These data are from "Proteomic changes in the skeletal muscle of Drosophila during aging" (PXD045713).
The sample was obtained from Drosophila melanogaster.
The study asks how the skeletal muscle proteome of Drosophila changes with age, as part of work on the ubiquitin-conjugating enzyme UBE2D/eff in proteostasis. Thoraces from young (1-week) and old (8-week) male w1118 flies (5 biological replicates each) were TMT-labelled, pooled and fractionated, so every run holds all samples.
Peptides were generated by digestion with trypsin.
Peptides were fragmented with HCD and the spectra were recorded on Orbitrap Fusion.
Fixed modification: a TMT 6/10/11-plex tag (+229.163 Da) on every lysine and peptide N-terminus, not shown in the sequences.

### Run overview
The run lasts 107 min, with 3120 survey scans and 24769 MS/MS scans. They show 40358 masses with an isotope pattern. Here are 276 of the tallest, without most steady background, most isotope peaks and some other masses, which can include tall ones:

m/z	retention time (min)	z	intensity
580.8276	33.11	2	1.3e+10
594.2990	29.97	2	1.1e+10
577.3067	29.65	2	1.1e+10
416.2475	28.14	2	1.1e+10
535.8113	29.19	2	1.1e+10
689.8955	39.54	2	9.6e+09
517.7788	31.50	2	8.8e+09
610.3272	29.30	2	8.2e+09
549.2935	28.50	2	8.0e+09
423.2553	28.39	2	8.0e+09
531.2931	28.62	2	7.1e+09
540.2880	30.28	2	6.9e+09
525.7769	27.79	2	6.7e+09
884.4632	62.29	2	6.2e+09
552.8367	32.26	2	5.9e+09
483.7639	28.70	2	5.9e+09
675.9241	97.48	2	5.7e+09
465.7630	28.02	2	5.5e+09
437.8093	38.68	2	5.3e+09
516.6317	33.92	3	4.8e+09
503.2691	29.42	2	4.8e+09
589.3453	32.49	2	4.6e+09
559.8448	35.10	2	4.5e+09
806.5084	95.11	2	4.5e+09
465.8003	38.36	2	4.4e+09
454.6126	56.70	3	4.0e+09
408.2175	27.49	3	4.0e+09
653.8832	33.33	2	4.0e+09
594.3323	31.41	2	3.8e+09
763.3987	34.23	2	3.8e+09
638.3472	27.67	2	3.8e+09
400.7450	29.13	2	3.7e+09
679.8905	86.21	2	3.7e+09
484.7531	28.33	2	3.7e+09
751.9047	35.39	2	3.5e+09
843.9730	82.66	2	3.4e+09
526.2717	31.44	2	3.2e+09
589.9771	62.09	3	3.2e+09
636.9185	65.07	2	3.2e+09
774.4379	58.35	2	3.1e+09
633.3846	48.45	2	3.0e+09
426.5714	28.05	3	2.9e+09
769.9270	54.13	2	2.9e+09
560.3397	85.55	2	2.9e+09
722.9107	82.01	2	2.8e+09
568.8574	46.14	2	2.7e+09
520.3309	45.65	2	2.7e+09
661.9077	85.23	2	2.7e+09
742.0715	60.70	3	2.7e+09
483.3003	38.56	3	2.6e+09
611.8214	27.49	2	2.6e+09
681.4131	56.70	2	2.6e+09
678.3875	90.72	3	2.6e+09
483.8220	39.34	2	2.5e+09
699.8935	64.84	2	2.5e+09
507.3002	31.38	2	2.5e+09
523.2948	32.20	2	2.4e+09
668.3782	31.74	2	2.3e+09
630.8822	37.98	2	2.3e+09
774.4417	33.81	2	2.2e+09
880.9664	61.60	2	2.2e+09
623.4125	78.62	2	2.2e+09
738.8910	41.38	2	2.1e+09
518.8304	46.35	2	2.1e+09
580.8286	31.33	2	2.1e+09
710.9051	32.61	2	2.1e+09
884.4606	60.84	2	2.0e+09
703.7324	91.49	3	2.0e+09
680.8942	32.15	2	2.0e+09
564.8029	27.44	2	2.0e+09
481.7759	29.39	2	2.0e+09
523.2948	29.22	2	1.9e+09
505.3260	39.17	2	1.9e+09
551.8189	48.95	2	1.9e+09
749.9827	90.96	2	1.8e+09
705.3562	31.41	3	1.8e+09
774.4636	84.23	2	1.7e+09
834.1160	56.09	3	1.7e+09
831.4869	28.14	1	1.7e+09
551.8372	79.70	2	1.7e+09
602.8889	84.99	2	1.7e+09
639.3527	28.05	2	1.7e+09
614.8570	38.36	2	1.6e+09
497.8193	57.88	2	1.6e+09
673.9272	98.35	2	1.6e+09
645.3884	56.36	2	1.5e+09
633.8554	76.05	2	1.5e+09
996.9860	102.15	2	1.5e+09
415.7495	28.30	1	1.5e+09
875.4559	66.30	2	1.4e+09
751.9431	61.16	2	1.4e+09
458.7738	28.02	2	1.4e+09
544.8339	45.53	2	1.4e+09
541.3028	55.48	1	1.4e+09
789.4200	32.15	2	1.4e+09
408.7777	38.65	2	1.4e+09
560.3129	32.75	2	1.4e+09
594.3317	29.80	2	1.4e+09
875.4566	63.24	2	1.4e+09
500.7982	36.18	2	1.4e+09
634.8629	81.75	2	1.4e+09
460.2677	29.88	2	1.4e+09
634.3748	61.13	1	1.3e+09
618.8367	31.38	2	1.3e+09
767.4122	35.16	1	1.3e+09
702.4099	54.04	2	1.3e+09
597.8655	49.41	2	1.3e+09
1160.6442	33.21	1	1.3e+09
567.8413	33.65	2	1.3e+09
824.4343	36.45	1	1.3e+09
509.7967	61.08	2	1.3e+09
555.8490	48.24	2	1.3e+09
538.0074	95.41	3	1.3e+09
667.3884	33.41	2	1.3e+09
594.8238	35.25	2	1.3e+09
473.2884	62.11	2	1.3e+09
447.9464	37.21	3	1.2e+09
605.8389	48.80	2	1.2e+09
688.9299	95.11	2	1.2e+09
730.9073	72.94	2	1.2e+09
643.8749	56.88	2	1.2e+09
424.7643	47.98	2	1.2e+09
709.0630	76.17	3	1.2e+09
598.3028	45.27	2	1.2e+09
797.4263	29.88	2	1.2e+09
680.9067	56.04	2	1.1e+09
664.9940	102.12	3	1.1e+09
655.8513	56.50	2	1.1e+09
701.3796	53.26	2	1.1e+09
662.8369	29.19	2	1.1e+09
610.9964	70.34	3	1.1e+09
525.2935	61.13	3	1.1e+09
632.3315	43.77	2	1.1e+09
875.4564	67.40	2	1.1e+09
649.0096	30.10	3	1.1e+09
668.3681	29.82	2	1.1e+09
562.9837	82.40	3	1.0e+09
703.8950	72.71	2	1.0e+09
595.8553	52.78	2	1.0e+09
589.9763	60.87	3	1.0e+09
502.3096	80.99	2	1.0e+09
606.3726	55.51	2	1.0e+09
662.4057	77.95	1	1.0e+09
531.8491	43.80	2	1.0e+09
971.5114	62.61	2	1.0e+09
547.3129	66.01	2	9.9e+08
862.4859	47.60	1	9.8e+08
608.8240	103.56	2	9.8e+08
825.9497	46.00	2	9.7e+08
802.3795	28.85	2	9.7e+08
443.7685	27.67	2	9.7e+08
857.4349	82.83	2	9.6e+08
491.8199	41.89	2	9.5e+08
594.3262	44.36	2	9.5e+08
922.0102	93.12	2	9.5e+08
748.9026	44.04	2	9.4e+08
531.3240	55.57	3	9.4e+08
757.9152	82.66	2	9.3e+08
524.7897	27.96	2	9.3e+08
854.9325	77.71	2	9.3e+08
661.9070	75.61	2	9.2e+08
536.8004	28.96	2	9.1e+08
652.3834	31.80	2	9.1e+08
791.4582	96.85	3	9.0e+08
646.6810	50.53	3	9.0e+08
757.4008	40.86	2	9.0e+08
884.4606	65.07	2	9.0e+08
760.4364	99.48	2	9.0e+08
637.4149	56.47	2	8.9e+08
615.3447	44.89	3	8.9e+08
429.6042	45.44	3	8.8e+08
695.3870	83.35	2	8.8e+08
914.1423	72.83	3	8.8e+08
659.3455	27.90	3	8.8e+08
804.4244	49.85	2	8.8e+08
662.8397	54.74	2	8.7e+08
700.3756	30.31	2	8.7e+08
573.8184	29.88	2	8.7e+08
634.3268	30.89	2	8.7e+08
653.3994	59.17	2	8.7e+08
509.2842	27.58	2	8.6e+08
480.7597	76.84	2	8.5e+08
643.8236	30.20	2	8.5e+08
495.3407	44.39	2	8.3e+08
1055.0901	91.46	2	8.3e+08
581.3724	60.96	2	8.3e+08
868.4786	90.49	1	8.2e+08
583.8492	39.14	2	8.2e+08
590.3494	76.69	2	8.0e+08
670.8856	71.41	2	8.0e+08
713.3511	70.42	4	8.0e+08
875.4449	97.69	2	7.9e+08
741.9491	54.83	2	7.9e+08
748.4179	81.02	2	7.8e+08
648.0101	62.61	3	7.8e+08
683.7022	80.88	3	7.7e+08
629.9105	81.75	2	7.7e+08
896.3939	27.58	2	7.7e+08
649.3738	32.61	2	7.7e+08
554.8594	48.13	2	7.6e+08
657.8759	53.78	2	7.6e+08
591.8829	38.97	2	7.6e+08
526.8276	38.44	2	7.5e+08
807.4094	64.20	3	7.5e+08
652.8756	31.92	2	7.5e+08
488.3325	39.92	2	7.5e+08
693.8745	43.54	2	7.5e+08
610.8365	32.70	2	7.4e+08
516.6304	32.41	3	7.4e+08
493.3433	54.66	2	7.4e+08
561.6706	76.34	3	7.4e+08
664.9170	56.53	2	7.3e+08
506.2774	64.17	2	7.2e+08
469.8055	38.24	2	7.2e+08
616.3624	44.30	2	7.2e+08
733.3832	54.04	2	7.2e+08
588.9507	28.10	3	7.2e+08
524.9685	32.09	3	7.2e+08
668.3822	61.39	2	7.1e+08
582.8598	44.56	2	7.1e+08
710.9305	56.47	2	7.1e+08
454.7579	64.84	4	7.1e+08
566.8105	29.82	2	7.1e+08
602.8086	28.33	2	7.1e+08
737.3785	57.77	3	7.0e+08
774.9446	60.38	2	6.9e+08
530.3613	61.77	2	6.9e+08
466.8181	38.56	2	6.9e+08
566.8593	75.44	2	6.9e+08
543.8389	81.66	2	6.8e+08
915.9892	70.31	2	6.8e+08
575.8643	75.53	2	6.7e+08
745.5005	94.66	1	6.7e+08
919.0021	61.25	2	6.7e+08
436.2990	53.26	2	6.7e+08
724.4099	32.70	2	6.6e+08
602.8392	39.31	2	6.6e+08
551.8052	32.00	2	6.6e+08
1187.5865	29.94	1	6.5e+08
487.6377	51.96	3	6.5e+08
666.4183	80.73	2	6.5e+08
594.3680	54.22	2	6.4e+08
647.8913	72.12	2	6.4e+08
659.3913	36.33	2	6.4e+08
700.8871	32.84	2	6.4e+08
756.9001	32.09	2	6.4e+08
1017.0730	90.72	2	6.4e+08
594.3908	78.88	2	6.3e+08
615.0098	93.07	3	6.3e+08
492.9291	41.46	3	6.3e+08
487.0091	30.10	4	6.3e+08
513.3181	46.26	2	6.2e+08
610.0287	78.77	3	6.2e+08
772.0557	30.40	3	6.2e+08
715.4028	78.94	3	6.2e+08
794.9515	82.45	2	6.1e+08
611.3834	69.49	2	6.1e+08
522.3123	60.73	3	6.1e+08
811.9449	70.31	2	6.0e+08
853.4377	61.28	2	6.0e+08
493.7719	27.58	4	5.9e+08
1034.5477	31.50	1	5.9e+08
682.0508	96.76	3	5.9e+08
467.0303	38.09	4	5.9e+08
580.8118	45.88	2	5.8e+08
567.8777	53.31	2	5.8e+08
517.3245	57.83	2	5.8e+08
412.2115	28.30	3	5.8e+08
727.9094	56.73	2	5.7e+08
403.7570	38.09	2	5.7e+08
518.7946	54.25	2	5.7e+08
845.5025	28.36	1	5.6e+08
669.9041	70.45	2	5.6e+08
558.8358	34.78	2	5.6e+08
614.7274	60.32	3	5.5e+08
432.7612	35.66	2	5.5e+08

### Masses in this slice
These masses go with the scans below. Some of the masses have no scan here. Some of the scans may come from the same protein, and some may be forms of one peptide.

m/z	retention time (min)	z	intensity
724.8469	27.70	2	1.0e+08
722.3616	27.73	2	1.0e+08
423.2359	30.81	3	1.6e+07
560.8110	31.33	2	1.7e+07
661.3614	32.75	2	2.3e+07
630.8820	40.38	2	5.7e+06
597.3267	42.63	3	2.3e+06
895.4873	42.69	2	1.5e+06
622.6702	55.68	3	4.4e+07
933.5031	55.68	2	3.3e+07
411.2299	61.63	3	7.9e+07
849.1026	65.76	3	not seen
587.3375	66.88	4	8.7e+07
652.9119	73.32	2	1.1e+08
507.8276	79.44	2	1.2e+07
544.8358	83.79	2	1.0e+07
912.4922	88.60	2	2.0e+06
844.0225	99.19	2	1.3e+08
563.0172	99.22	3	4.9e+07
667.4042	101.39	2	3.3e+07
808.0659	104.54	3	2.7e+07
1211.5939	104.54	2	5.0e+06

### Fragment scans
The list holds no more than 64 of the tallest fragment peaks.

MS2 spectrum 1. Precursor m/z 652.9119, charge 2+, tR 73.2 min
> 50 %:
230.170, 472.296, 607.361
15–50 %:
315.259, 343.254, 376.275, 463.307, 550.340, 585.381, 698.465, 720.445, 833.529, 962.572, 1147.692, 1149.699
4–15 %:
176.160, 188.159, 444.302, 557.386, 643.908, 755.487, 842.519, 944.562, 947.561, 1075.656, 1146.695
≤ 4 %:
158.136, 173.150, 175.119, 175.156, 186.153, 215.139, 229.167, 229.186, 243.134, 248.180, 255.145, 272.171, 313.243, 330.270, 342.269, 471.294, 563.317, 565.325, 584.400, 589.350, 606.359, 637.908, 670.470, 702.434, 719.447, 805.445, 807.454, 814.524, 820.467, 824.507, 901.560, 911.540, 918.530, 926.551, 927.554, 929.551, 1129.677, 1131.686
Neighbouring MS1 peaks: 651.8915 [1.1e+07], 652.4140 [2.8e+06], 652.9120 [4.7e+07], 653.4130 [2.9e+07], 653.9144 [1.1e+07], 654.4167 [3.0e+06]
Fragment annotation: 215.139 -> internal EI-CO, 230.170 -> tag ion, 243.134 -> internal EI, 315.259 -> a(1), 343.254 -> b(1), 376.275 -> y(1), 444.302 -> a(2), 463.307 -> y(2), 472.296 -> b(2), 550.340 -> y(3), 557.386 -> a(3), 585.381 -> b(3), 589.350 -> y(4)-H2O, 607.361 -> y(4), 643.908 -> parent-H2O 2+, 670.470 -> a(4), 698.465 -> b(4), 702.434 -> y(5)-H2O, 720.445 -> y(5), 755.487 -> b(5), 814.524 -> a(6), 824.507 -> b(6)-H2O, 833.529 -> y(6), 842.519 -> b(6), 901.560 -> a(7), 911.540 -> b(7)-H2O, 929.551 -> b(7), 944.562 -> y(7)-H2O, 962.572 -> y(7)
Peptide: IEILGSSK, confident
Source protein: Ryanodine receptor (RyR, Q24498)

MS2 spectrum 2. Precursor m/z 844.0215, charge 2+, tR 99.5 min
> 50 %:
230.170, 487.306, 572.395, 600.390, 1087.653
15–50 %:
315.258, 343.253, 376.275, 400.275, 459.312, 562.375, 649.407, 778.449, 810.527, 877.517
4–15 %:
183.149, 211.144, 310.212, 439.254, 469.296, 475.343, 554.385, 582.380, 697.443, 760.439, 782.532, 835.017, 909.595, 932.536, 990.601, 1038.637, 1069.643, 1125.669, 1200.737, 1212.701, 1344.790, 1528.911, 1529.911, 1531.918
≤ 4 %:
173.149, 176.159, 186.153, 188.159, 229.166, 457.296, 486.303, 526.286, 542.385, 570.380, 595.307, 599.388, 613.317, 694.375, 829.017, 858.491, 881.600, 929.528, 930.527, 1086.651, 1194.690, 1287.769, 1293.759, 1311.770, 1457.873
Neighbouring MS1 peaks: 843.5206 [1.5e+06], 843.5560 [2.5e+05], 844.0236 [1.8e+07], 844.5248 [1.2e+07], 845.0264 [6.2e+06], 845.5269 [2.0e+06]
Fragment annotation: 183.149 -> internal IP-CO, 211.144 -> internal IP, 230.170 -> tag ion, 310.212 -> internal PLV, 315.258 -> a(1), 343.253 -> b(1), 376.275 -> y(1), 400.275 -> b(2), 439.254 -> internal PLVE, 459.312 -> a(3), 469.296 -> b(3)-H2O, 475.343 -> y(2), 487.306 -> b(3), 526.286 -> internal PLVES, 562.375 -> y(3), 572.395 -> a(4), 582.380 -> b(4)-H2O, 600.390 -> b(4), 613.317 -> internal PLVESS, 649.407 -> y(4), 697.443 -> b(5), 760.439 -> y(5)-H2O, 778.449 -> y(5), 782.532 -> a(6), 810.527 -> b(6), 835.017 -> parent-H2O 2+, 877.517 -> y(6), 881.600 -> a(7), 909.595 -> b(7), 990.601 -> y(7), 1038.637 -> b(8), 1069.643 -> y(8)-H2O, 1087.653 -> y(8), 1125.669 -> b(9), 1194.690 -> b(10)-H2O, 1200.737 -> y(9), 1212.701 -> b(10), 1287.769 -> y(10), 1293.759 -> b(11)-H2O, 1311.770 -> b(11), 1344.790 -> y(11)
Peptide: IGSIPLVESSVK, confident
Source protein: Lipid storage droplets surface-binding protein 1 (Lsd-1, Q9VCI3)

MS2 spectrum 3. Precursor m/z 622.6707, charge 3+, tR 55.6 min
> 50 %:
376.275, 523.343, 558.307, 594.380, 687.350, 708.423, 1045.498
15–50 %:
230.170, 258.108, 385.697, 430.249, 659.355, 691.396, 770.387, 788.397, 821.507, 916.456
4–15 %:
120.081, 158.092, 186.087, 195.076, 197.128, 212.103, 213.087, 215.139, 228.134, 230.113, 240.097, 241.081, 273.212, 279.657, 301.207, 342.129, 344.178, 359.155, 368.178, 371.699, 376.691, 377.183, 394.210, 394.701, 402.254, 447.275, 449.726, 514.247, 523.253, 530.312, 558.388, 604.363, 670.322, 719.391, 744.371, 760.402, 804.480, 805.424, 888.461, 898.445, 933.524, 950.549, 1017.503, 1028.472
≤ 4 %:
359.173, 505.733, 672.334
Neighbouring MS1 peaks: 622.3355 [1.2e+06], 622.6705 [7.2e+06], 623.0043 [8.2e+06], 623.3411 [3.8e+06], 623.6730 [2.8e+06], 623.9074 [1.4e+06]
Fragment annotation: 120.081 -> imm F, 158.092 -> internal NA-CO, 186.087 -> internal NA, 212.103 -> internal TQ-H2O, 228.134 -> internal IN, 230.113 -> internal TQ, 230.170 -> tag ion, 240.097 -> internal EQ-H2O, 258.108 -> internal EQ, 273.212 -> a(1), 301.207 -> b(1), 359.155 -> internal QET, 376.275 -> y(1), 402.254 -> a(2), 430.249 -> b(2), 523.343 -> y(2), 530.312 -> a(3), 558.307 -> b(3), 594.380 -> y(3), 659.355 -> a(4), 670.322 -> b(4)-NH3, 687.350 -> b(4), 691.396 -> y(4)-NH3, 708.423 -> y(4), 760.402 -> a(5), 770.387 -> b(5)-H2O, 788.397 -> b(5), 804.480 -> y(5)-NH3, 821.507 -> y(5), 888.461 -> a(6), 898.445 -> b(6)-H2O, 916.456 -> b(6), 933.524 -> y(6)-NH3, 950.549 -> y(6), 1017.503 -> a(7), 1028.472 -> b(7)-NH3, 1045.498 -> b(7)
Peptide: AEQETQEINAFK, confident
Source protein: FGGY carbohydrate kinase domain-containing protein (Dmel\CG11594, Q9VZJ8)

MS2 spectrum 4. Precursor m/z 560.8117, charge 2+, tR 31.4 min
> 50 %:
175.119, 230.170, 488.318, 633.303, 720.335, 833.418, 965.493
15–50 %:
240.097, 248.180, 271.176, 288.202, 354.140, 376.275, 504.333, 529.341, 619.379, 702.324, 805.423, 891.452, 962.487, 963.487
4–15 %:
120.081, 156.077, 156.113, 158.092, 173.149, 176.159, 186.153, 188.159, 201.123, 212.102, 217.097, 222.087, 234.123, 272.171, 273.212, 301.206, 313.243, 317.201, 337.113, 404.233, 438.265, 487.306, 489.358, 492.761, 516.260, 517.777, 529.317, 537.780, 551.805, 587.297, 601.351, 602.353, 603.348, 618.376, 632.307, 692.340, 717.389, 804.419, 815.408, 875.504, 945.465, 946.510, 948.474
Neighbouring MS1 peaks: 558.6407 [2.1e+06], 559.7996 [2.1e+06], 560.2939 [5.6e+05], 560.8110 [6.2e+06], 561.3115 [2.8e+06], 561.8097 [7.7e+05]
Fragment annotation: 158.092 -> y(1)-NH3, 175.119 -> y(1), 201.123 -> internal SI, 230.170 -> tag ion, 271.176 -> y(2)-NH3, 288.202 -> y(2), 317.201 -> b(1), 404.233 -> b(2), 488.318 -> y(4), 551.805 -> parent-H2O 2+, 603.348 -> y(5), 633.303 -> b(4), 692.340 -> a(5), 702.324 -> b(5)-H2O, 717.389 -> y(6), 720.335 -> b(5), 804.419 -> y(7), 805.423 -> a(6), 815.408 -> b(6)-H2O, 833.418 -> b(6), 946.510 -> b(7)
Peptide: SSNDSIIR, confident
Source protein: High affinity cAMP-specific and IBMX-insensitive 3',5'-cyclic phosphodiesterase 8 (Pde8, Q6NNF2)

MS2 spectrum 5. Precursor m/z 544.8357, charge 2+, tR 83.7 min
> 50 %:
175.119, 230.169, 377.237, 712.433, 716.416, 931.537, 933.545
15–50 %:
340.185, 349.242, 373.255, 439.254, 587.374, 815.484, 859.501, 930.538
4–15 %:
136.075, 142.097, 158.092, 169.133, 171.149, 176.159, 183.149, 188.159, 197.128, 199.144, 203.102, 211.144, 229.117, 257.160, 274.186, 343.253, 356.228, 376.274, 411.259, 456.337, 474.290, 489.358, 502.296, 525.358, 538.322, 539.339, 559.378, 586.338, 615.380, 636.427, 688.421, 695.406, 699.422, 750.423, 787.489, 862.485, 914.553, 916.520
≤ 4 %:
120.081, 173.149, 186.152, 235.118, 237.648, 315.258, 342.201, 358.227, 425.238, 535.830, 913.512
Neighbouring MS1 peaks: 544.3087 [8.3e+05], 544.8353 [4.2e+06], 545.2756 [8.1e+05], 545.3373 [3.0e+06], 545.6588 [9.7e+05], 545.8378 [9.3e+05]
Fragment annotation: 120.081 -> imm F, 158.092 -> y(1)-NH3, 171.149 -> internal VV-CO, 175.119 -> y(1), 183.149 -> internal PL-CO, 199.144 -> internal VV, 211.144 -> internal PL, 229.117 -> internal EV, 230.169 -> tag ion, 257.160 -> y(2)-NH3, 274.186 -> y(2), 340.185 -> internal PLE, 342.201 -> internal LEV, 349.242 -> a(1), 356.228 -> y(3)-NH3, 373.255 -> y(3), 377.237 -> b(1), 439.254 -> internal PLEV, 474.290 -> b(2), 502.296 -> y(4), 535.830 -> parent-H2O 2+, 538.322 -> internal PLEVV, 559.378 -> a(3), 587.374 -> b(3), 615.380 -> y(5), 688.421 -> a(4), 695.406 -> y(6)-NH3, 712.433 -> y(6), 716.416 -> b(4), 787.489 -> a(5), 815.484 -> b(5), 914.553 -> b(6)
Peptide: FPLEVVR, confident
Source protein: Ryanodine receptor (RyR, Q24498)

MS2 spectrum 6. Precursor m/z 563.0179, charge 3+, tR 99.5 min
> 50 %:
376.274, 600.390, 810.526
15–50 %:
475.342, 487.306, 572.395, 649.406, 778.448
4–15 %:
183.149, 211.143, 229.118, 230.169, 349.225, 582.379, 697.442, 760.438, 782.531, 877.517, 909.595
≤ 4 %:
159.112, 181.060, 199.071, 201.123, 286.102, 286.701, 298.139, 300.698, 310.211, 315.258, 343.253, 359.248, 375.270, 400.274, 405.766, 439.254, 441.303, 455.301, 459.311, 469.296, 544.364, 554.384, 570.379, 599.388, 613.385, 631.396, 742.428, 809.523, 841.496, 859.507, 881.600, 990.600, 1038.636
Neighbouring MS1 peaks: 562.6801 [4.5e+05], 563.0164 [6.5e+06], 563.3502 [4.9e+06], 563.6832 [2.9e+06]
Same neutral mass as scan 2, at another charge and at about the same time. The peaks in common include that scan's b(7), b(8), y(1), y(2), y(4), y(5), y(6) and y(7).
Fragment annotation: 183.149 -> internal IP-CO, 201.123 -> internal SI, 211.143 -> internal IP, 229.118 -> internal VE, 230.169 -> tag ion, 310.211 -> internal PLV, 315.258 -> a(1), 343.253 -> b(1), 359.248 -> y(1)-NH3, 376.274 -> y(1), 400.274 -> b(2), 439.254 -> internal PLVE, 459.311 -> a(3), 469.296 -> b(3)-H2O, 475.342 -> y(2), 487.306 -> b(3), 544.364 -> y(3)-H2O, 572.395 -> a(4), 582.379 -> b(4)-H2O, 600.390 -> b(4), 631.396 -> y(4)-H2O, 649.406 -> y(4), 697.442 -> b(5), 760.438 -> y(5)-H2O, 778.448 -> y(5), 782.531 -> a(6), 810.526 -> b(6), 859.507 -> y(6)-H2O, 877.517 -> y(6), 881.600 -> a(7), 909.595 -> b(7), 990.600 -> y(7), 1038.636 -> b(8)
Peptide: IGSIPLVESSVK, confident
Source protein: Lipid storage droplets surface-binding protein 1 (Lsd-1, Q9VCI3)

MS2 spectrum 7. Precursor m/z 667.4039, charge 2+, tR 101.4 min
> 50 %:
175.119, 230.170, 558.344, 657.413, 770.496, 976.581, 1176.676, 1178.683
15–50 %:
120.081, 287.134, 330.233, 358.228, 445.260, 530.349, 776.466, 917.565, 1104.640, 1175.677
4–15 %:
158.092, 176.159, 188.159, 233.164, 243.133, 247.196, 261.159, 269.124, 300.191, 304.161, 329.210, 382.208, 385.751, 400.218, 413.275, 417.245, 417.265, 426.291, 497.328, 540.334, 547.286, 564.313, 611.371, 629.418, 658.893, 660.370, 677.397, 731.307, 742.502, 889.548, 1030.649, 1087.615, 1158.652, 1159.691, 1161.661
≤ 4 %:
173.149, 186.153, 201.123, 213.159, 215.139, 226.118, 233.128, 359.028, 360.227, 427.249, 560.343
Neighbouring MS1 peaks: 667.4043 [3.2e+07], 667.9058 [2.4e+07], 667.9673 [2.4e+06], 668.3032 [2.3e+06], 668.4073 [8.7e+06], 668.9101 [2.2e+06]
Fragment annotation: 120.081 -> imm F, 158.092 -> y(1)-NH3, 175.119 -> y(1), 201.123 -> internal SI, 213.159 -> internal IV, 215.139 -> internal LE-CO, 230.170 -> tag ion, 233.164 -> internal LF-CO, 243.133 -> internal LE, 261.159 -> internal LF, 287.134 -> y(2)-NH3, 300.191 -> internal SIV, 304.161 -> y(2), 330.233 -> a(1), 358.228 -> b(1), 360.227 -> internal VLF, 400.218 -> y(3)-NH3, 413.275 -> internal SIVL, 417.245 -> y(3), 417.265 -> a(2), 427.249 -> b(2)-H2O, 445.260 -> b(2), 530.349 -> a(3), 540.334 -> b(3)-H2O, 547.286 -> y(4)-NH3, 558.344 -> b(3), 564.313 -> y(4), 629.418 -> a(4), 657.413 -> b(4), 658.893 -> parent-NH3 2+, 660.370 -> y(5)-NH3, 677.397 -> y(5), 742.502 -> a(5), 770.496 -> b(5), 776.466 -> y(6), 889.548 -> y(7), 917.565 -> b(6), 976.581 -> y(8), 1030.649 -> b(7), 1159.691 -> b(8)
Peptide: QSIVLFLER, confident
Source protein: Ryanodine receptor (RyR, Q24498)

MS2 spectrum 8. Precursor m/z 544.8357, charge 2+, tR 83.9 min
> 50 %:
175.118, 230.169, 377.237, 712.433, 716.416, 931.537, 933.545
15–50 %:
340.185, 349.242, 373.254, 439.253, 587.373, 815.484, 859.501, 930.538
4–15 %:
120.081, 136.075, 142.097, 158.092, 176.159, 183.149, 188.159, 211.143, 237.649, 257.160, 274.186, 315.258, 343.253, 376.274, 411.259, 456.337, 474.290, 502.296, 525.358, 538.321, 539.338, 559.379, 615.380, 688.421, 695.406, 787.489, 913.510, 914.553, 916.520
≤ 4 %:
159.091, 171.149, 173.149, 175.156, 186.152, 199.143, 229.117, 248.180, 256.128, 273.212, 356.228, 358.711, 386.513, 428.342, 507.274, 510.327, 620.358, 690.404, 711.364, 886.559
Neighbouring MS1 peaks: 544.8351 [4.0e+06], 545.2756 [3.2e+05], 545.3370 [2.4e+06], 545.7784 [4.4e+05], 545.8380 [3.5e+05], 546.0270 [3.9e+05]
The same precursor as scan 5 and at about the same time. Shared peaks include that scan's b(5), b(6), y(1), y(2), y(3), y(4), y(5) and y(6).
Fragment annotation: 120.081 -> imm F, 158.092 -> y(1)-NH3, 171.149 -> internal VV-CO, 175.118 -> y(1), 183.149 -> internal PL-CO, 199.143 -> internal VV, 211.143 -> internal PL, 229.117 -> internal EV, 230.169 -> tag ion, 257.160 -> y(2)-NH3, 274.186 -> y(2), 340.185 -> internal PLE, 349.242 -> a(1), 356.228 -> y(3)-NH3, 373.254 -> y(3), 377.237 -> b(1), 439.253 -> internal PLEV, 474.290 -> b(2), 502.296 -> y(4), 538.321 -> internal PLEVV, 559.379 -> a(3), 587.373 -> b(3), 615.380 -> y(5), 688.421 -> a(4), 695.406 -> y(6)-NH3, 712.433 -> y(6), 716.416 -> b(4), 787.489 -> a(5), 815.484 -> b(5), 886.559 -> a(6), 914.553 -> b(6)
Peptide: FPLEVVR, confident
Source protein: Ryanodine receptor (RyR, Q24498)

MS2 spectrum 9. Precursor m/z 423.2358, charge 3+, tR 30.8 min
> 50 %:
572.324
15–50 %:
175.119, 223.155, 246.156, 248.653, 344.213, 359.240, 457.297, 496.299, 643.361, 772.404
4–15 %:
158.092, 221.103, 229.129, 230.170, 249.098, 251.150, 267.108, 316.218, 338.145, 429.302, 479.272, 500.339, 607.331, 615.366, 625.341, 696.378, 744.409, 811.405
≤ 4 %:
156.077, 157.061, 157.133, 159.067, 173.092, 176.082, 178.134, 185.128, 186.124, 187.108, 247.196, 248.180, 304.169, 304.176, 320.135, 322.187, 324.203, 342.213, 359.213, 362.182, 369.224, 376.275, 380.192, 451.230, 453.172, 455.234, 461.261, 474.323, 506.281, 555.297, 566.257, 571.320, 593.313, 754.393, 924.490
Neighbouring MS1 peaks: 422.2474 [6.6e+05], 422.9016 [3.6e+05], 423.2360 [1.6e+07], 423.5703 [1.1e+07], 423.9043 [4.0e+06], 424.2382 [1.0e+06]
Fragment annotation: 157.133 -> internal IA-CO, 158.092 -> y(1)-NH3, 175.119 -> y(1), 185.128 -> internal IA, 223.155 -> internal HI-CO, 229.129 -> y(2)-NH3, 230.170 -> tag ion, 246.156 -> y(2), 248.653 -> y(4) 2+, 249.098 -> internal EH-H2O, 251.150 -> internal HI, 267.108 -> internal EH, 304.169 -> y(5)-H2O 2+, 316.218 -> a(1), 320.135 -> internal AEH-H2O, 322.187 -> internal HIA, 338.145 -> internal AEH, 342.213 -> y(3)-NH3, 344.213 -> b(1), 359.240 -> y(3), 362.182 -> internal EHI-H2O, 380.192 -> internal EHI, 429.302 -> a(2), 451.230 -> internal AEHI, 453.172 -> internal DAEH, 455.234 -> b(6) 2+, 457.297 -> b(2), 479.272 -> y(4)-NH3, 496.299 -> y(4), 555.297 -> b(3)-NH3, 572.324 -> b(3), 607.331 -> y(5)-H2O, 615.366 -> a(4), 625.341 -> y(5), 643.361 -> b(4), 696.378 -> y(6), 744.409 -> a(5), 754.393 -> b(5)-H2O, 772.404 -> b(5), 811.405 -> y(7), 924.490 -> y(8)
Peptide: NLDAEHIAR, confident
Source protein: High affinity cAMP-specific and IBMX-insensitive 3',5'-cyclic phosphodiesterase 8 (Pde8, Q6NNF2)

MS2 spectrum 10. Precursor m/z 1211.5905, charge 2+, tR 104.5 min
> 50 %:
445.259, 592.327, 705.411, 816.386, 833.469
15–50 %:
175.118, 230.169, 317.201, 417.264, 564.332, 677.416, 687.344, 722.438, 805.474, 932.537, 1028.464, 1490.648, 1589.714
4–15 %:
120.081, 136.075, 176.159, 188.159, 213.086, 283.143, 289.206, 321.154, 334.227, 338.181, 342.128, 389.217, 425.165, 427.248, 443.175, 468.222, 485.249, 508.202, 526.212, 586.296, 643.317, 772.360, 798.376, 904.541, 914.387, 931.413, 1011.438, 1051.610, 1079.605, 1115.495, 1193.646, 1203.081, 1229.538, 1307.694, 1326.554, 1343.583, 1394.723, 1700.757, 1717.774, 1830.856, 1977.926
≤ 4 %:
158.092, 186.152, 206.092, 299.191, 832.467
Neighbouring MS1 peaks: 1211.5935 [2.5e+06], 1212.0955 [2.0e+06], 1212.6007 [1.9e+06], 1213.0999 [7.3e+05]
Fragment annotation: 120.081 -> imm F, 136.075 -> imm Y, 158.092 -> y(1)-NH3, 175.118 -> y(1), 213.086 -> internal PD, 230.169 -> tag ion, 289.206 -> a(1), 317.201 -> b(1), 321.154 -> y(2)-NH3, 338.181 -> y(2), 342.128 -> internal PDE, 389.217 -> internal QFL, 417.264 -> a(2), 427.248 -> b(2)-H2O, 443.175 -> internal PDET, 445.259 -> b(2), 468.222 -> y(3)-NH3, 485.249 -> y(3), 564.332 -> a(3), 586.296 -> y(4), 592.327 -> b(3), 677.416 -> a(4), 687.344 -> y(5), 705.411 -> b(4), 798.376 -> y(6)-H2O, 805.474 -> a(5), 816.386 -> y(6), 833.469 -> b(5), 904.541 -> a(6), 914.387 -> y(7)-NH3, 931.413 -> y(7), 932.537 -> b(6), 1011.438 -> y(8)-NH3, 1028.464 -> y(8), 1051.610 -> a(7), 1079.605 -> b(7), 1115.495 -> y(9), 1193.646 -> b(8), 1203.081 -> parent-NH3 2+, 1229.538 -> y(10), 1307.694 -> b(9), 1326.554 -> y(11)-NH3, 1343.583 -> y(11), 1394.723 -> b(10), 1490.648 -> y(12), 1589.714 -> y(13), 1700.757 -> y(14)-NH3, 1717.774 -> y(14), 1830.856 -> y(15), 1977.926 -> y(16)
Peptide: SQFLQVFNNSPDETTFYR, confident
Source protein: Protein transport protein SEC23 (Sec23, A0A0B4K5Z8)

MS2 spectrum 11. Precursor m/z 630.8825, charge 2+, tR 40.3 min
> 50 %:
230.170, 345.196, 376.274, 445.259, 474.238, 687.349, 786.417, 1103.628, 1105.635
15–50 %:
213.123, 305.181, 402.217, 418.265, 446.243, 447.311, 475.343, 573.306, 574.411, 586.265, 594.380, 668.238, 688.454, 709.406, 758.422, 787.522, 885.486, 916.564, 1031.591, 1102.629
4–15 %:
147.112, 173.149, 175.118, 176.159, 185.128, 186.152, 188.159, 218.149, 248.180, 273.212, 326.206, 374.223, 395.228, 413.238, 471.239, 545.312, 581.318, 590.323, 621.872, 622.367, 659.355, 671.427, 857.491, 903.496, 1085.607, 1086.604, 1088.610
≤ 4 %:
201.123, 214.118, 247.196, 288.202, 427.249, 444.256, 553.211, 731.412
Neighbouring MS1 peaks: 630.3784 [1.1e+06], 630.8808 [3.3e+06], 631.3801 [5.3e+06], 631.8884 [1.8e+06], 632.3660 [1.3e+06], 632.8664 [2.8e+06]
Fragment annotation: 214.118 -> internal VN, 230.170 -> tag ion, 345.196 -> b(1), 376.274 -> y(1), 446.243 -> a(2), 474.238 -> b(2), 475.343 -> y(2), 545.312 -> a(3), 573.306 -> b(3), 574.411 -> y(3), 621.872 -> parent-H2O 2+, 622.367 -> parent-NH3 2+, 659.355 -> a(4), 671.427 -> y(4)-NH3, 687.349 -> b(4), 688.454 -> y(4), 758.422 -> a(5), 786.417 -> b(5), 787.522 -> y(5), 857.491 -> a(6), 885.486 -> b(6), 916.564 -> y(6)
Peptide: DEVNVVK, confident
Source protein: Eukaryotic translation initiation factor 3 subunit C (eIF3c, A1ZAX1)

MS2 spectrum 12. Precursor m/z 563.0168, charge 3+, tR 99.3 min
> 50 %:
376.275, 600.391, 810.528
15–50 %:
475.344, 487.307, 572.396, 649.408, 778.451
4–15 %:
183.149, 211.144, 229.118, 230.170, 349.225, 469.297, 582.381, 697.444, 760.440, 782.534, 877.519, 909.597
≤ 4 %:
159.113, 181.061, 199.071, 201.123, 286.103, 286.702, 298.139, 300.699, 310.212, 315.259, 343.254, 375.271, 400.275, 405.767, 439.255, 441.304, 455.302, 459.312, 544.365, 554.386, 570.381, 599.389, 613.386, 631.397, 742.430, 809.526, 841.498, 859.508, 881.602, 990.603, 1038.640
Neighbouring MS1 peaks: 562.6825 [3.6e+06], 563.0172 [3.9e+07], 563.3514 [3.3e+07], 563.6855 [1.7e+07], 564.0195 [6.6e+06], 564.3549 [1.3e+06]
Same neutral mass as scan 2, at another charge and at about the same time. Shared peaks include that scan's b(7), b(8), y(1), y(2), y(4), y(5), y(6) and y(7).
Fragment annotation: 183.149 -> internal IP-CO, 201.123 -> internal SI, 211.144 -> internal IP, 229.118 -> internal VE, 230.170 -> tag ion, 310.212 -> internal PLV, 315.259 -> a(1), 343.254 -> b(1), 376.275 -> y(1), 400.275 -> b(2), 439.255 -> internal PLVE, 459.312 -> a(3), 469.297 -> b(3)-H2O, 475.344 -> y(2), 487.307 -> b(3), 544.365 -> y(3)-H2O, 572.396 -> a(4), 582.381 -> b(4)-H2O, 600.391 -> b(4), 631.397 -> y(4)-H2O, 649.408 -> y(4), 697.444 -> b(5), 760.440 -> y(5)-H2O, 778.451 -> y(5), 782.534 -> a(6), 810.528 -> b(6), 859.508 -> y(6)-H2O, 877.519 -> y(6), 881.602 -> a(7), 909.597 -> b(7), 990.603 -> y(7), 1038.640 -> b(8)
Peptide: IGSIPLVESSVK, confident
Source protein: Lipid storage droplets surface-binding protein 1 (Lsd-1, Q9VCI3)

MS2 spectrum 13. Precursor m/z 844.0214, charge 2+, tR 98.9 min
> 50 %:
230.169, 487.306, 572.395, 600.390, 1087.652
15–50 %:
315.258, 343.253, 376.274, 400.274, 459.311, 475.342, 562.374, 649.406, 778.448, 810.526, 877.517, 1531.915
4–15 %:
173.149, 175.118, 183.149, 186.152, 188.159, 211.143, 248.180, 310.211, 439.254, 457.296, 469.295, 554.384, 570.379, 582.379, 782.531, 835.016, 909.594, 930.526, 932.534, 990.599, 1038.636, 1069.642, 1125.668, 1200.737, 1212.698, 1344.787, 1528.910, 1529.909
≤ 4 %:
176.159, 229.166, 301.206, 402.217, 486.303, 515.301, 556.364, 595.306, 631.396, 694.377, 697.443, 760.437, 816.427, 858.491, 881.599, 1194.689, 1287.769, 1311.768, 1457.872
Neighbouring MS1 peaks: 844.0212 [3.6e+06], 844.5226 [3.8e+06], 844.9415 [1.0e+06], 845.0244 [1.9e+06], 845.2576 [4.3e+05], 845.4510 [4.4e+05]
Same precursor as scan 2. Shared peaks include that scan's y(4), y(5), y(6), y(7), y(8), y(9), y(10) and y(11).
Fragment annotation: 183.149 -> internal IP-CO, 211.143 -> internal IP, 230.169 -> tag ion, 310.211 -> internal PLV, 315.258 -> a(1), 343.253 -> b(1), 376.274 -> y(1), 400.274 -> b(2), 439.254 -> internal PLVE, 459.311 -> a(3), 469.295 -> b(3)-H2O, 475.342 -> y(2), 487.306 -> b(3), 562.374 -> y(3), 572.395 -> a(4), 582.379 -> b(4)-H2O, 600.390 -> b(4), 631.396 -> y(4)-H2O, 649.406 -> y(4), 697.443 -> b(5), 760.437 -> y(5)-H2O, 778.448 -> y(5), 782.531 -> a(6), 810.526 -> b(6), 835.016 -> parent-H2O 2+, 877.517 -> y(6), 881.599 -> a(7), 909.594 -> b(7), 990.599 -> y(7), 1038.636 -> b(8), 1069.642 -> y(8)-H2O, 1087.652 -> y(8), 1125.668 -> b(9), 1194.689 -> b(10)-H2O, 1200.737 -> y(9), 1212.698 -> b(10), 1287.769 -> y(10), 1311.768 -> b(11), 1344.787 -> y(11)
Peptide: IGSIPLVESSVK, confident
Source protein: Lipid storage droplets surface-binding protein 1 (Lsd-1, Q9VCI3)

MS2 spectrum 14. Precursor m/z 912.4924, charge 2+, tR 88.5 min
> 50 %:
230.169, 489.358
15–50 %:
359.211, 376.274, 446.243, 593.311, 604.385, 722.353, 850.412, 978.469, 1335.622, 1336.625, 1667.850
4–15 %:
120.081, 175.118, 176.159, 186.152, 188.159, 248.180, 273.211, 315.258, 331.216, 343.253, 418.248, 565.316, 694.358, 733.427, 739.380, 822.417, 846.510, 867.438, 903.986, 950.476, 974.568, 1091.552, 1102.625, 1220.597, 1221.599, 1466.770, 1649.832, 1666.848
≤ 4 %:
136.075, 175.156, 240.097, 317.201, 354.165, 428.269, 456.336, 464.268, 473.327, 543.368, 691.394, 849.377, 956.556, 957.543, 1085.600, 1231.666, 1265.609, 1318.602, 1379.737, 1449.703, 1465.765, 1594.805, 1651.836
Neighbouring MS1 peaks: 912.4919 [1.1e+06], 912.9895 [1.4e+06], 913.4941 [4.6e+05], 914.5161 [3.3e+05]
Fragment annotation: 120.081 -> imm F, 230.169 -> tag ion, 331.216 -> a(1), 359.211 -> b(1), 376.274 -> y(1), 418.248 -> a(2), 446.243 -> b(2), 489.358 -> y(2), 565.316 -> a(3), 593.311 -> b(3), 604.385 -> y(3), 694.358 -> a(4), 722.353 -> b(4), 733.427 -> y(4), 822.417 -> a(5), 846.510 -> y(5), 850.412 -> b(5), 950.476 -> a(6), 956.556 -> y(6)-H2O, 957.543 -> y(6)-NH3, 974.568 -> y(6), 978.469 -> b(6), 1085.600 -> y(7)-NH3, 1091.552 -> b(7), 1102.625 -> y(7), 1220.597 -> b(8), 1221.599 -> b(8) isotope, 1231.666 -> y(8), 1318.602 -> b(9)-NH3, 1335.622 -> b(9), 1336.625 -> b(9) isotope, 1465.765 -> y(10), 1466.770 -> y(10) isotope
Peptide: ESFEQQLEDLK, confident
Source protein: AT13626p (Q5U0T5)

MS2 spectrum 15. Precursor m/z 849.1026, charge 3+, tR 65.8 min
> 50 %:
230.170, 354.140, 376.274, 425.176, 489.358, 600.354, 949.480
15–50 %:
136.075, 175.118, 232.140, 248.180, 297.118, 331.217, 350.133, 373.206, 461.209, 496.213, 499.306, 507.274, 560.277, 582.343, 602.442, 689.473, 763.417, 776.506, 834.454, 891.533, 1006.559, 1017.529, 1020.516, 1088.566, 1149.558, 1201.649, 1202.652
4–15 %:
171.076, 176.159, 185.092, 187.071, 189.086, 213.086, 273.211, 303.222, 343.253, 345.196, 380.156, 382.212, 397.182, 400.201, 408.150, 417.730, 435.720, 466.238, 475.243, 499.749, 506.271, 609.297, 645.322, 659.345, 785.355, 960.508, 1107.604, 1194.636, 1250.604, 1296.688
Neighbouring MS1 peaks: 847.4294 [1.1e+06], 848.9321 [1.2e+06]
Fragment annotation: 136.075 -> imm Y, 171.076 -> internal TS-H2O, 187.071 -> internal AD, 189.086 -> internal TS, 230.170 -> tag ion, 303.222 -> a(1), 331.217 -> b(1), 350.133 -> internal YAD, 376.274 -> y(1), 489.358 -> y(2), 499.306 -> b(3), 582.343 -> b(4)-H2O, 600.354 -> b(4), 602.442 -> y(3), 689.473 -> y(4), 763.417 -> b(5), 776.506 -> y(5), 834.454 -> b(6), 891.533 -> y(6), 949.480 -> b(7), 1006.559 -> y(7), 1020.516 -> b(8), 1107.604 -> y(8), 1149.558 -> b(9), 1194.636 -> y(9), 1250.604 -> b(10)
Peptide: TPATYADAETTSTDDSSILK, confident
Source protein: RAB6-interacting golgin (Gorab, Q8IQQ4)

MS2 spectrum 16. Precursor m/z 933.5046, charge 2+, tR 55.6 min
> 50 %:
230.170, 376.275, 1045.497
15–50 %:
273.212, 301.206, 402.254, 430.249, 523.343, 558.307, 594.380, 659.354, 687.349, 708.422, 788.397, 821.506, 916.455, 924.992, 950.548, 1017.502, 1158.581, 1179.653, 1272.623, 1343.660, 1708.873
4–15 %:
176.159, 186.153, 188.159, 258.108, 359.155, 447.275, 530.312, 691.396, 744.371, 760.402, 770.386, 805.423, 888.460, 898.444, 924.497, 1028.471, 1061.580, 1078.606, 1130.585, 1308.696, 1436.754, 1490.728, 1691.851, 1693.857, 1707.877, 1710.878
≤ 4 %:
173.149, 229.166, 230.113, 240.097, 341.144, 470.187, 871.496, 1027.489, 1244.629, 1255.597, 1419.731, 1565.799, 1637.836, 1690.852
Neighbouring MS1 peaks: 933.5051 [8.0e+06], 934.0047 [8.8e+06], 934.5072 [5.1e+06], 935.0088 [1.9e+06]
The same neutral mass as scan 3, in a different charge state and at about the same time. Recurring here: scan 3's b(6), b(7), y(1), y(2), y(3), y(4), y(5) and y(6).
Fragment annotation: 230.113 -> internal TQ, 230.170 -> tag ion, 240.097 -> internal EQ-H2O, 258.108 -> internal EQ, 273.212 -> a(1), 301.206 -> b(1), 341.144 -> internal QET-H2O, 359.155 -> internal QET, 376.275 -> y(1), 402.254 -> a(2), 430.249 -> b(2), 523.343 -> y(2), 530.312 -> a(3), 558.307 -> b(3), 594.380 -> y(3), 659.354 -> a(4), 687.349 -> b(4), 691.396 -> y(4)-NH3, 708.422 -> y(4), 760.402 -> a(5), 770.386 -> b(5)-H2O, 788.397 -> b(5), 821.506 -> y(5), 888.460 -> a(6), 898.444 -> b(6)-H2O, 916.455 -> b(6), 924.497 -> parent-H2O 2+, 924.992 -> parent-NH3 2+, 950.548 -> y(6), 1017.502 -> a(7), 1027.489 -> b(7)-H2O, 1028.471 -> b(7)-NH3, 1045.497 -> b(7), 1061.580 -> y(7)-NH3, 1078.606 -> y(7), 1130.585 -> a(8), 1158.581 -> b(8), 1179.653 -> y(8), 1244.629 -> a(9), 1255.597 -> b(9)-NH3, 1272.623 -> b(9), 1308.696 -> y(9), 1343.660 -> b(10), 1419.731 -> y(10)-NH3, 1436.754 -> y(10), 1490.728 -> b(11), 1565.799 -> y(11)
Peptide: AEQETQEINAFK, confident
Source protein: FGGY carbohydrate kinase domain-containing protein (Dmel\CG11594, Q9VZJ8)

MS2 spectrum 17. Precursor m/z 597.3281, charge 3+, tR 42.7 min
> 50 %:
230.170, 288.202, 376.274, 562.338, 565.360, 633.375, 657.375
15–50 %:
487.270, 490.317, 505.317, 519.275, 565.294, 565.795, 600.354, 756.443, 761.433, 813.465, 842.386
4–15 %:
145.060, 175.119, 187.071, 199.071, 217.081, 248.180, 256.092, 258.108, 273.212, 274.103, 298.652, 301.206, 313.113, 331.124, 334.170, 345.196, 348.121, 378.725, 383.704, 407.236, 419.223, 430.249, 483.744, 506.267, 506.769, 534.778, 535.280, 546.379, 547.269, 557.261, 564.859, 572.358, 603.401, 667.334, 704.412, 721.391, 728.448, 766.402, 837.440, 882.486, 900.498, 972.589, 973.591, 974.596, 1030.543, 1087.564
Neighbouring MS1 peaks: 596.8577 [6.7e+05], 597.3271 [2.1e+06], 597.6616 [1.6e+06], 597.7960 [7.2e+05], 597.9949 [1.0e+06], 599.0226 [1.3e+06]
Fragment annotation: 145.060 -> internal GS, 187.071 -> internal EG, 199.071 -> internal SE-H2O, 217.081 -> internal SE, 230.170 -> tag ion, 256.092 -> internal GSE-H2O, 258.108 -> internal EGA, 273.212 -> a(1), 274.103 -> internal GSE, 301.206 -> b(1), 331.124 -> internal GSEG, 376.274 -> y(1), 430.249 -> b(2), 487.270 -> b(3), 505.317 -> y(2), 562.338 -> y(3), 572.358 -> a(4), 600.354 -> b(4), 633.375 -> y(4), 657.375 -> b(5), 704.412 -> y(5), 728.448 -> a(6), 756.443 -> b(6), 761.433 -> y(6), 813.465 -> b(7), 882.486 -> b(8)-H2O, 900.498 -> b(8)
Peptide: AEGLGVGSEGAAGEK, confident
Source protein: Ryanodine receptor (RyR, Q24498)

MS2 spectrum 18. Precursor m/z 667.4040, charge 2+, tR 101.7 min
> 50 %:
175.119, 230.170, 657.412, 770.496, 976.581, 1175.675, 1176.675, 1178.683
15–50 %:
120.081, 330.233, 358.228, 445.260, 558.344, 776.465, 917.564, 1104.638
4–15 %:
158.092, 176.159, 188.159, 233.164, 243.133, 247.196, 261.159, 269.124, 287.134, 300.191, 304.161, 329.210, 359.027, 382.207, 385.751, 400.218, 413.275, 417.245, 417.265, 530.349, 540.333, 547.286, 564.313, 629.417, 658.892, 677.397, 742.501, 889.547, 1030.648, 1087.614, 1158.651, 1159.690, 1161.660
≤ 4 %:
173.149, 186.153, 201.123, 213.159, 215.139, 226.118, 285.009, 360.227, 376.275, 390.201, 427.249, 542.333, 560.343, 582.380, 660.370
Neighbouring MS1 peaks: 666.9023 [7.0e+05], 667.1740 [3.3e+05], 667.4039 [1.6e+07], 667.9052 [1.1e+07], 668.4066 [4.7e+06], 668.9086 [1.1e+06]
The same precursor as scan 7 and at about the same time. Shared peaks include scan 7's y(1), y(2), y(3), y(4), y(5), y(6), y(7) and y(8).
Fragment annotation: 120.081 -> imm F, 158.092 -> y(1)-NH3, 175.119 -> y(1), 201.123 -> internal SI, 213.159 -> internal IV, 215.139 -> internal LE-CO, 230.170 -> tag ion, 233.164 -> internal LF-CO, 243.133 -> internal LE, 261.159 -> internal LF, 287.134 -> y(2)-NH3, 300.191 -> internal SIV, 304.161 -> y(2), 330.233 -> a(1), 358.228 -> b(1), 360.227 -> internal VLF, 390.201 -> internal FLE, 400.218 -> y(3)-NH3, 413.275 -> internal SIVL, 417.245 -> y(3), 417.265 -> a(2), 427.249 -> b(2)-H2O, 445.260 -> b(2), 530.349 -> a(3), 540.333 -> b(3)-H2O, 547.286 -> y(4)-NH3, 558.344 -> b(3), 564.313 -> y(4), 629.417 -> a(4), 657.412 -> b(4), 658.892 -> parent-NH3 2+, 660.370 -> y(5)-NH3, 677.397 -> y(5), 742.501 -> a(5), 770.496 -> b(5), 776.465 -> y(6), 889.547 -> y(7), 917.564 -> b(6), 976.581 -> y(8), 1030.648 -> b(7), 1159.690 -> b(8)
Peptide: QSIVLFLER, confident
Source protein: Ryanodine receptor (RyR, Q24498)

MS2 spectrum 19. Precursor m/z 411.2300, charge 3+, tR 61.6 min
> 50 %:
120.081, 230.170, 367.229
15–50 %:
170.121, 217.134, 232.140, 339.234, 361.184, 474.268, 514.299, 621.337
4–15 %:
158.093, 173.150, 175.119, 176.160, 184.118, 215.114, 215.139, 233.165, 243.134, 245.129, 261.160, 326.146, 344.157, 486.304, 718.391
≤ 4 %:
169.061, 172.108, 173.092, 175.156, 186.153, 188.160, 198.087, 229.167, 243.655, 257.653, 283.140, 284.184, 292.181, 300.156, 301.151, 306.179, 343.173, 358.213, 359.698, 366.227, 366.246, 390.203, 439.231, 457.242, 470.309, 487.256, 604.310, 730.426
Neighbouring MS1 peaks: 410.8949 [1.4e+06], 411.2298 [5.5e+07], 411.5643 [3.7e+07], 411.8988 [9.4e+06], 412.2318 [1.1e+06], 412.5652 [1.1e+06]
Fragment annotation: 120.081 -> imm F, 158.093 -> y(1)-NH3, 175.119 -> y(1), 184.118 -> b(1) 2+, 215.114 -> y(2)-NH3, 215.139 -> internal LE-CO, 217.134 -> internal FP-CO, 230.170 -> tag ion, 232.140 -> y(2), 233.165 -> internal FL-CO, 243.134 -> internal LE, 245.129 -> internal FP, 257.653 -> b(2) 2+, 261.160 -> internal FL, 300.156 -> internal LEG, 306.179 -> b(3) 2+, 339.234 -> a(1), 343.173 -> y(3)-H2O, 344.157 -> y(3)-NH3, 358.213 -> internal PFL, 359.698 -> y(6) 2+, 361.184 -> y(3), 367.229 -> b(1), 390.203 -> internal FLE, 457.242 -> y(4)-NH3, 474.268 -> y(4), 486.304 -> a(2), 487.256 -> internal PFLE, 514.299 -> b(2), 604.310 -> y(5)-NH3, 621.337 -> y(5), 718.391 -> y(6)
Peptide: HFPFLEGR, confident
Source protein: Protein ROP (Rop, Q07327)

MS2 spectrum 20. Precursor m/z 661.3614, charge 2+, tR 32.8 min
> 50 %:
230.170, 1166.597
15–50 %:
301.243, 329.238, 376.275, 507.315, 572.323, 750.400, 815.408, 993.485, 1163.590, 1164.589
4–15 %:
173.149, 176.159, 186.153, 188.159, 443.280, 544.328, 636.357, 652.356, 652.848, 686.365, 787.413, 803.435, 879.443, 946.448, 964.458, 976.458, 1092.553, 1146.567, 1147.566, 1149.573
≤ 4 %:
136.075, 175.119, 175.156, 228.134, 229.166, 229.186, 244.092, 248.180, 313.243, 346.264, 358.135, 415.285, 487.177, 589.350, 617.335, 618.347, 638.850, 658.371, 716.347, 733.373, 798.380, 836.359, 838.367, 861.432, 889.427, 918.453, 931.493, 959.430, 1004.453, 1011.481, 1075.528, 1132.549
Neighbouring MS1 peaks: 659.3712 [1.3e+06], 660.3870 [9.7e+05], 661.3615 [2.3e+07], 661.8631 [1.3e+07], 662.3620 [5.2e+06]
Fragment annotation: 230.170 -> tag ion, 244.092 -> internal NE, 301.243 -> a(1), 329.238 -> b(1), 358.135 -> internal NEN, 376.275 -> y(1), 415.285 -> a(2), 443.280 -> b(2), 487.177 -> internal NENE, 507.315 -> y(2), 544.328 -> a(3), 572.323 -> b(3), 618.347 -> y(3)-H2O, 636.357 -> y(3), 652.356 -> parent-H2O 2+, 652.848 -> parent-NH3 2+, 658.371 -> a(4), 686.365 -> b(4), 733.373 -> y(4)-NH3, 750.400 -> y(4), 787.413 -> a(5), 798.380 -> b(5)-NH3, 815.408 -> b(5), 861.432 -> y(5)-H2O, 879.443 -> y(5), 918.453 -> a(6), 946.448 -> b(6), 976.458 -> y(6)-NH3, 993.485 -> y(6)
Peptide: VNENEMK, confident
Source protein: Ninjurin C, isoform D (NijC, A8JQY7)

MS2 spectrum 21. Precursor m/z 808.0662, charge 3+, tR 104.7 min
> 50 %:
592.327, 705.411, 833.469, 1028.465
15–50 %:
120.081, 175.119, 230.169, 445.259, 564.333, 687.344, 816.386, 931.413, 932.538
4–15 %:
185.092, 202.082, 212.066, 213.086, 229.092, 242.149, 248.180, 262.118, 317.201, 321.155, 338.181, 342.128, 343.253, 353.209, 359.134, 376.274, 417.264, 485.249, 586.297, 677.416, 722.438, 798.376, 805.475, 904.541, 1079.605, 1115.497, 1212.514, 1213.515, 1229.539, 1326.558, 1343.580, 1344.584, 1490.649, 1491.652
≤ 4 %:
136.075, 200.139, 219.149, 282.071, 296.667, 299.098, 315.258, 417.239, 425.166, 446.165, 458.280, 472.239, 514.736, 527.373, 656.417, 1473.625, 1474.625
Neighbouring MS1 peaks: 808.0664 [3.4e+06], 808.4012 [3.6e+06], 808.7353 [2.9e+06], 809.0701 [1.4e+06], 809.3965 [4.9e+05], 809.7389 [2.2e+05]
The same neutral mass as scan 10, at another charge and at about the same time. Shared peaks include scan 10's y(5), y(6), y(7), y(8), y(9), y(10), y(11) and y(12).
Fragment annotation: 120.081 -> imm F, 136.075 -> imm Y, 175.119 -> y(1), 185.092 -> internal SP, 202.082 -> internal NS, 213.086 -> internal PD, 229.092 -> internal NN, 230.169 -> tag ion, 242.149 -> internal LQ, 262.118 -> internal FN, 317.201 -> b(1), 321.155 -> y(2)-NH3, 338.181 -> y(2), 342.128 -> internal PDE, 417.264 -> a(2), 445.259 -> b(2), 485.249 -> y(3), 514.736 -> y(8) 2+, 564.333 -> a(3), 586.297 -> y(4), 592.327 -> b(3), 677.416 -> a(4), 687.344 -> y(5), 705.411 -> b(4), 798.376 -> y(6)-H2O, 805.475 -> a(5), 816.386 -> y(6), 833.469 -> b(5), 904.541 -> a(6), 931.413 -> y(7), 932.538 -> b(6), 1028.465 -> y(8), 1079.605 -> b(7), 1115.497 -> y(9), 1212.514 -> y(10)-NH3, 1213.515 -> y(10)-NH3 isotope, 1229.539 -> y(10), 1326.558 -> y(11)-NH3, 1343.580 -> y(11), 1344.584 -> y(11) isotope, 1473.625 -> y(12)-NH3, 1474.625 -> y(12)-NH3 isotope, 1490.649 -> y(12), 1491.652 -> y(12) isotope
Peptide: SQFLQVFNNSPDETTFYR, confident
Source protein: Protein transport protein SEC23 (Sec23, A0A0B4K5Z8)

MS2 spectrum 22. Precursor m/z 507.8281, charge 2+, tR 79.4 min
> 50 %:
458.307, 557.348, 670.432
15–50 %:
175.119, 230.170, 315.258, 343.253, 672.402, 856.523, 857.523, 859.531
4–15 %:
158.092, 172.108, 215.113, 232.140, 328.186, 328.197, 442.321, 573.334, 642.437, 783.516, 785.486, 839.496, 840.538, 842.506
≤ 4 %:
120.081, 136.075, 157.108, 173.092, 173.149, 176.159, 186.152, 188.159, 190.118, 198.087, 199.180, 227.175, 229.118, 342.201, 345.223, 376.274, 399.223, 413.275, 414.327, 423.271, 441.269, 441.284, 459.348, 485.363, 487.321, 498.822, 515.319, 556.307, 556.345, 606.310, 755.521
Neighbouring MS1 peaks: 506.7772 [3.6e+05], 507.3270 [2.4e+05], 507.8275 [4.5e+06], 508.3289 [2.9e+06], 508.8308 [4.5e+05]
Fragment annotation: 157.108 -> y(1)-H2O, 158.092 -> y(1)-NH3, 175.119 -> y(1), 199.180 -> internal LL-CO, 215.113 -> y(2)-NH3, 227.175 -> internal LL, 229.118 -> internal DL, 230.170 -> tag ion, 232.140 -> y(2), 315.258 -> a(1), 328.186 -> internal VDL, 328.197 -> y(3)-NH3, 342.201 -> internal DLL, 343.253 -> b(1), 345.223 -> y(3), 399.223 -> internal DLLG, 414.327 -> a(2), 441.269 -> internal VDLL, 441.284 -> y(4)-NH3, 442.321 -> b(2), 458.307 -> y(4), 498.822 -> parent-H2O 2+, 556.307 -> y(5)-NH3, 557.348 -> b(3), 573.334 -> y(5), 642.437 -> a(4), 670.432 -> b(4), 672.402 -> y(6), 755.521 -> a(5), 783.516 -> b(5), 840.538 -> b(6)
Peptide: LVDLLGR, probable; IVDLIGR, unlikely
The sequence fits with Ile and with Leu.
Source protein: Ryanodine receptor (RyR, Q24498)

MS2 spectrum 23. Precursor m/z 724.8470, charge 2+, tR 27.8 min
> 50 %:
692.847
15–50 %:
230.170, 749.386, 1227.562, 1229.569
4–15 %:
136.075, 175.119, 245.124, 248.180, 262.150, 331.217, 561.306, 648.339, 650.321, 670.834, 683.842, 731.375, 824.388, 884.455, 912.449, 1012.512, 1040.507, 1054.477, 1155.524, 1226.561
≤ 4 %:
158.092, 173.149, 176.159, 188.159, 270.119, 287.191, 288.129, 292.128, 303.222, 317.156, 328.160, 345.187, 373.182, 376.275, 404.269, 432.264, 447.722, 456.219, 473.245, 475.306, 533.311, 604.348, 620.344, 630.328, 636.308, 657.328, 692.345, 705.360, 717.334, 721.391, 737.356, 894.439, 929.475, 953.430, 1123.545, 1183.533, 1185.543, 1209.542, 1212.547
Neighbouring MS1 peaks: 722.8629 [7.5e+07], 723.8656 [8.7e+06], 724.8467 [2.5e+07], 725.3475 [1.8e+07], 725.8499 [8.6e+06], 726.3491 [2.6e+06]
Fragment annotation: 136.075 -> imm Y, 158.092 -> y(1)-NH3, 175.119 -> y(1), 230.170 -> tag ion, 245.124 -> y(2)-NH3, 262.150 -> y(2), 303.222 -> a(1), 331.217 -> b(1), 345.187 -> y(3)-CH4SO, 404.269 -> a(2), 432.264 -> b(2), 473.245 -> y(4)-CH4SO, 533.311 -> a(3), 561.306 -> b(3), 620.344 -> a(4), 630.328 -> b(4)-H2O, 636.308 -> y(5)-CH4SO, 648.339 -> b(4), 692.847 -> parent-CH4SO 2+, 721.391 -> a(5), 731.375 -> b(5)-H2O, 737.356 -> y(6)-CH4SO, 749.386 -> b(5), 824.388 -> y(7)-CH4SO, 884.455 -> a(6), 894.439 -> b(6)-H2O, 912.449 -> b(6), 953.430 -> y(8)-CH4SO, 1012.512 -> a(7), 1040.507 -> b(7), 1054.477 -> y(9)-CH4SO, 1123.545 -> b(8)-CH4SO
Peptide: TTESTYQM[Oxidation]SR, confident
Source protein: Protein ROP (Rop, Q07327)

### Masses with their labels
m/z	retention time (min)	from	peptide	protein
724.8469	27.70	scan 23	TTESTYQM[Oxidation]SR	Rop
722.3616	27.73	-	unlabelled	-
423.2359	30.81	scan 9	NLDAEHIAR	Pde8
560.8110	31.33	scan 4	SSNDSIIR	Pde8
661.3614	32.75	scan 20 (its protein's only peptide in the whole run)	VNENEMK	NijC (rests on one peptide)
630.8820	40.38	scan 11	DEVNVVK	eIF3c
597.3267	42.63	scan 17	AEGLGVGSEGAAGEK	RyR
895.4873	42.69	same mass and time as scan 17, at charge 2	AEGLGVGSEGAAGEK	RyR
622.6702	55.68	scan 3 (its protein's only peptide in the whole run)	AEQETQEINAFK	FGGY carbohydrate kinase domain-containing protein (Q9VZJ8) (rests on one peptide)
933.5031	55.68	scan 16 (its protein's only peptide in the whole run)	AEQETQEINAFK	FGGY carbohydrate kinase domain-containing protein (Q9VZJ8) (rests on one peptide)
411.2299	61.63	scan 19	HFPFLEGR	Rop
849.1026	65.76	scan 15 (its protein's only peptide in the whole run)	TPATYADAETTSTDDSSILK	Gorab (rests on one peptide)
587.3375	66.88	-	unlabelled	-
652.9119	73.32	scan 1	IEILGSSK	RyR
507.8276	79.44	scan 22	LVDLLGR	RyR
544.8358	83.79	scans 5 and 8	FPLEVVR	RyR
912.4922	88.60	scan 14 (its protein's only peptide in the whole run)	ESFEQQLEDLK	AT13626p (Q5U0T5) (rests on one peptide)
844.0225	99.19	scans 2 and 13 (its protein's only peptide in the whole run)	IGSIPLVESSVK	Lsd-1 (rests on one peptide)
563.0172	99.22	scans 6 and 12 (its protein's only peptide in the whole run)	IGSIPLVESSVK	Lsd-1 (rests on one peptide)
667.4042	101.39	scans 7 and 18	QSIVLFLER	RyR
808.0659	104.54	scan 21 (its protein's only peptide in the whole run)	SQFLQVFNNSPDETTFYR	Sec23 (rests on one peptide)
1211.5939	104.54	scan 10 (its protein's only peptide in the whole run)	SQFLQVFNNSPDETTFYR	Sec23 (rests on one peptide)

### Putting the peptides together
- Scans 1, 5, 7, 8, 17, 18 and 22: 5 peptides of Ryanodine receptor (RyR, Q24498). These scans cover residues 1903-1909, 2523-2529, 2594-2602, 3989-4003 and 4311-4318 of its 5127 residues.
- Scans 4 and 9: 2 peptides of High affinity cAMP-specific and IBMX-insensitive 3',5'-cyclic phosphodiesterase 8 (Pde8, Q6NNF2). These scans cover residues 235-243 and 544-551 of its 914 residues.
- Scans 19 and 23: 2 peptides of Protein ROP (Rop, Q07327). These scans cover residues 476-485 and 506-513 of its 597 residues.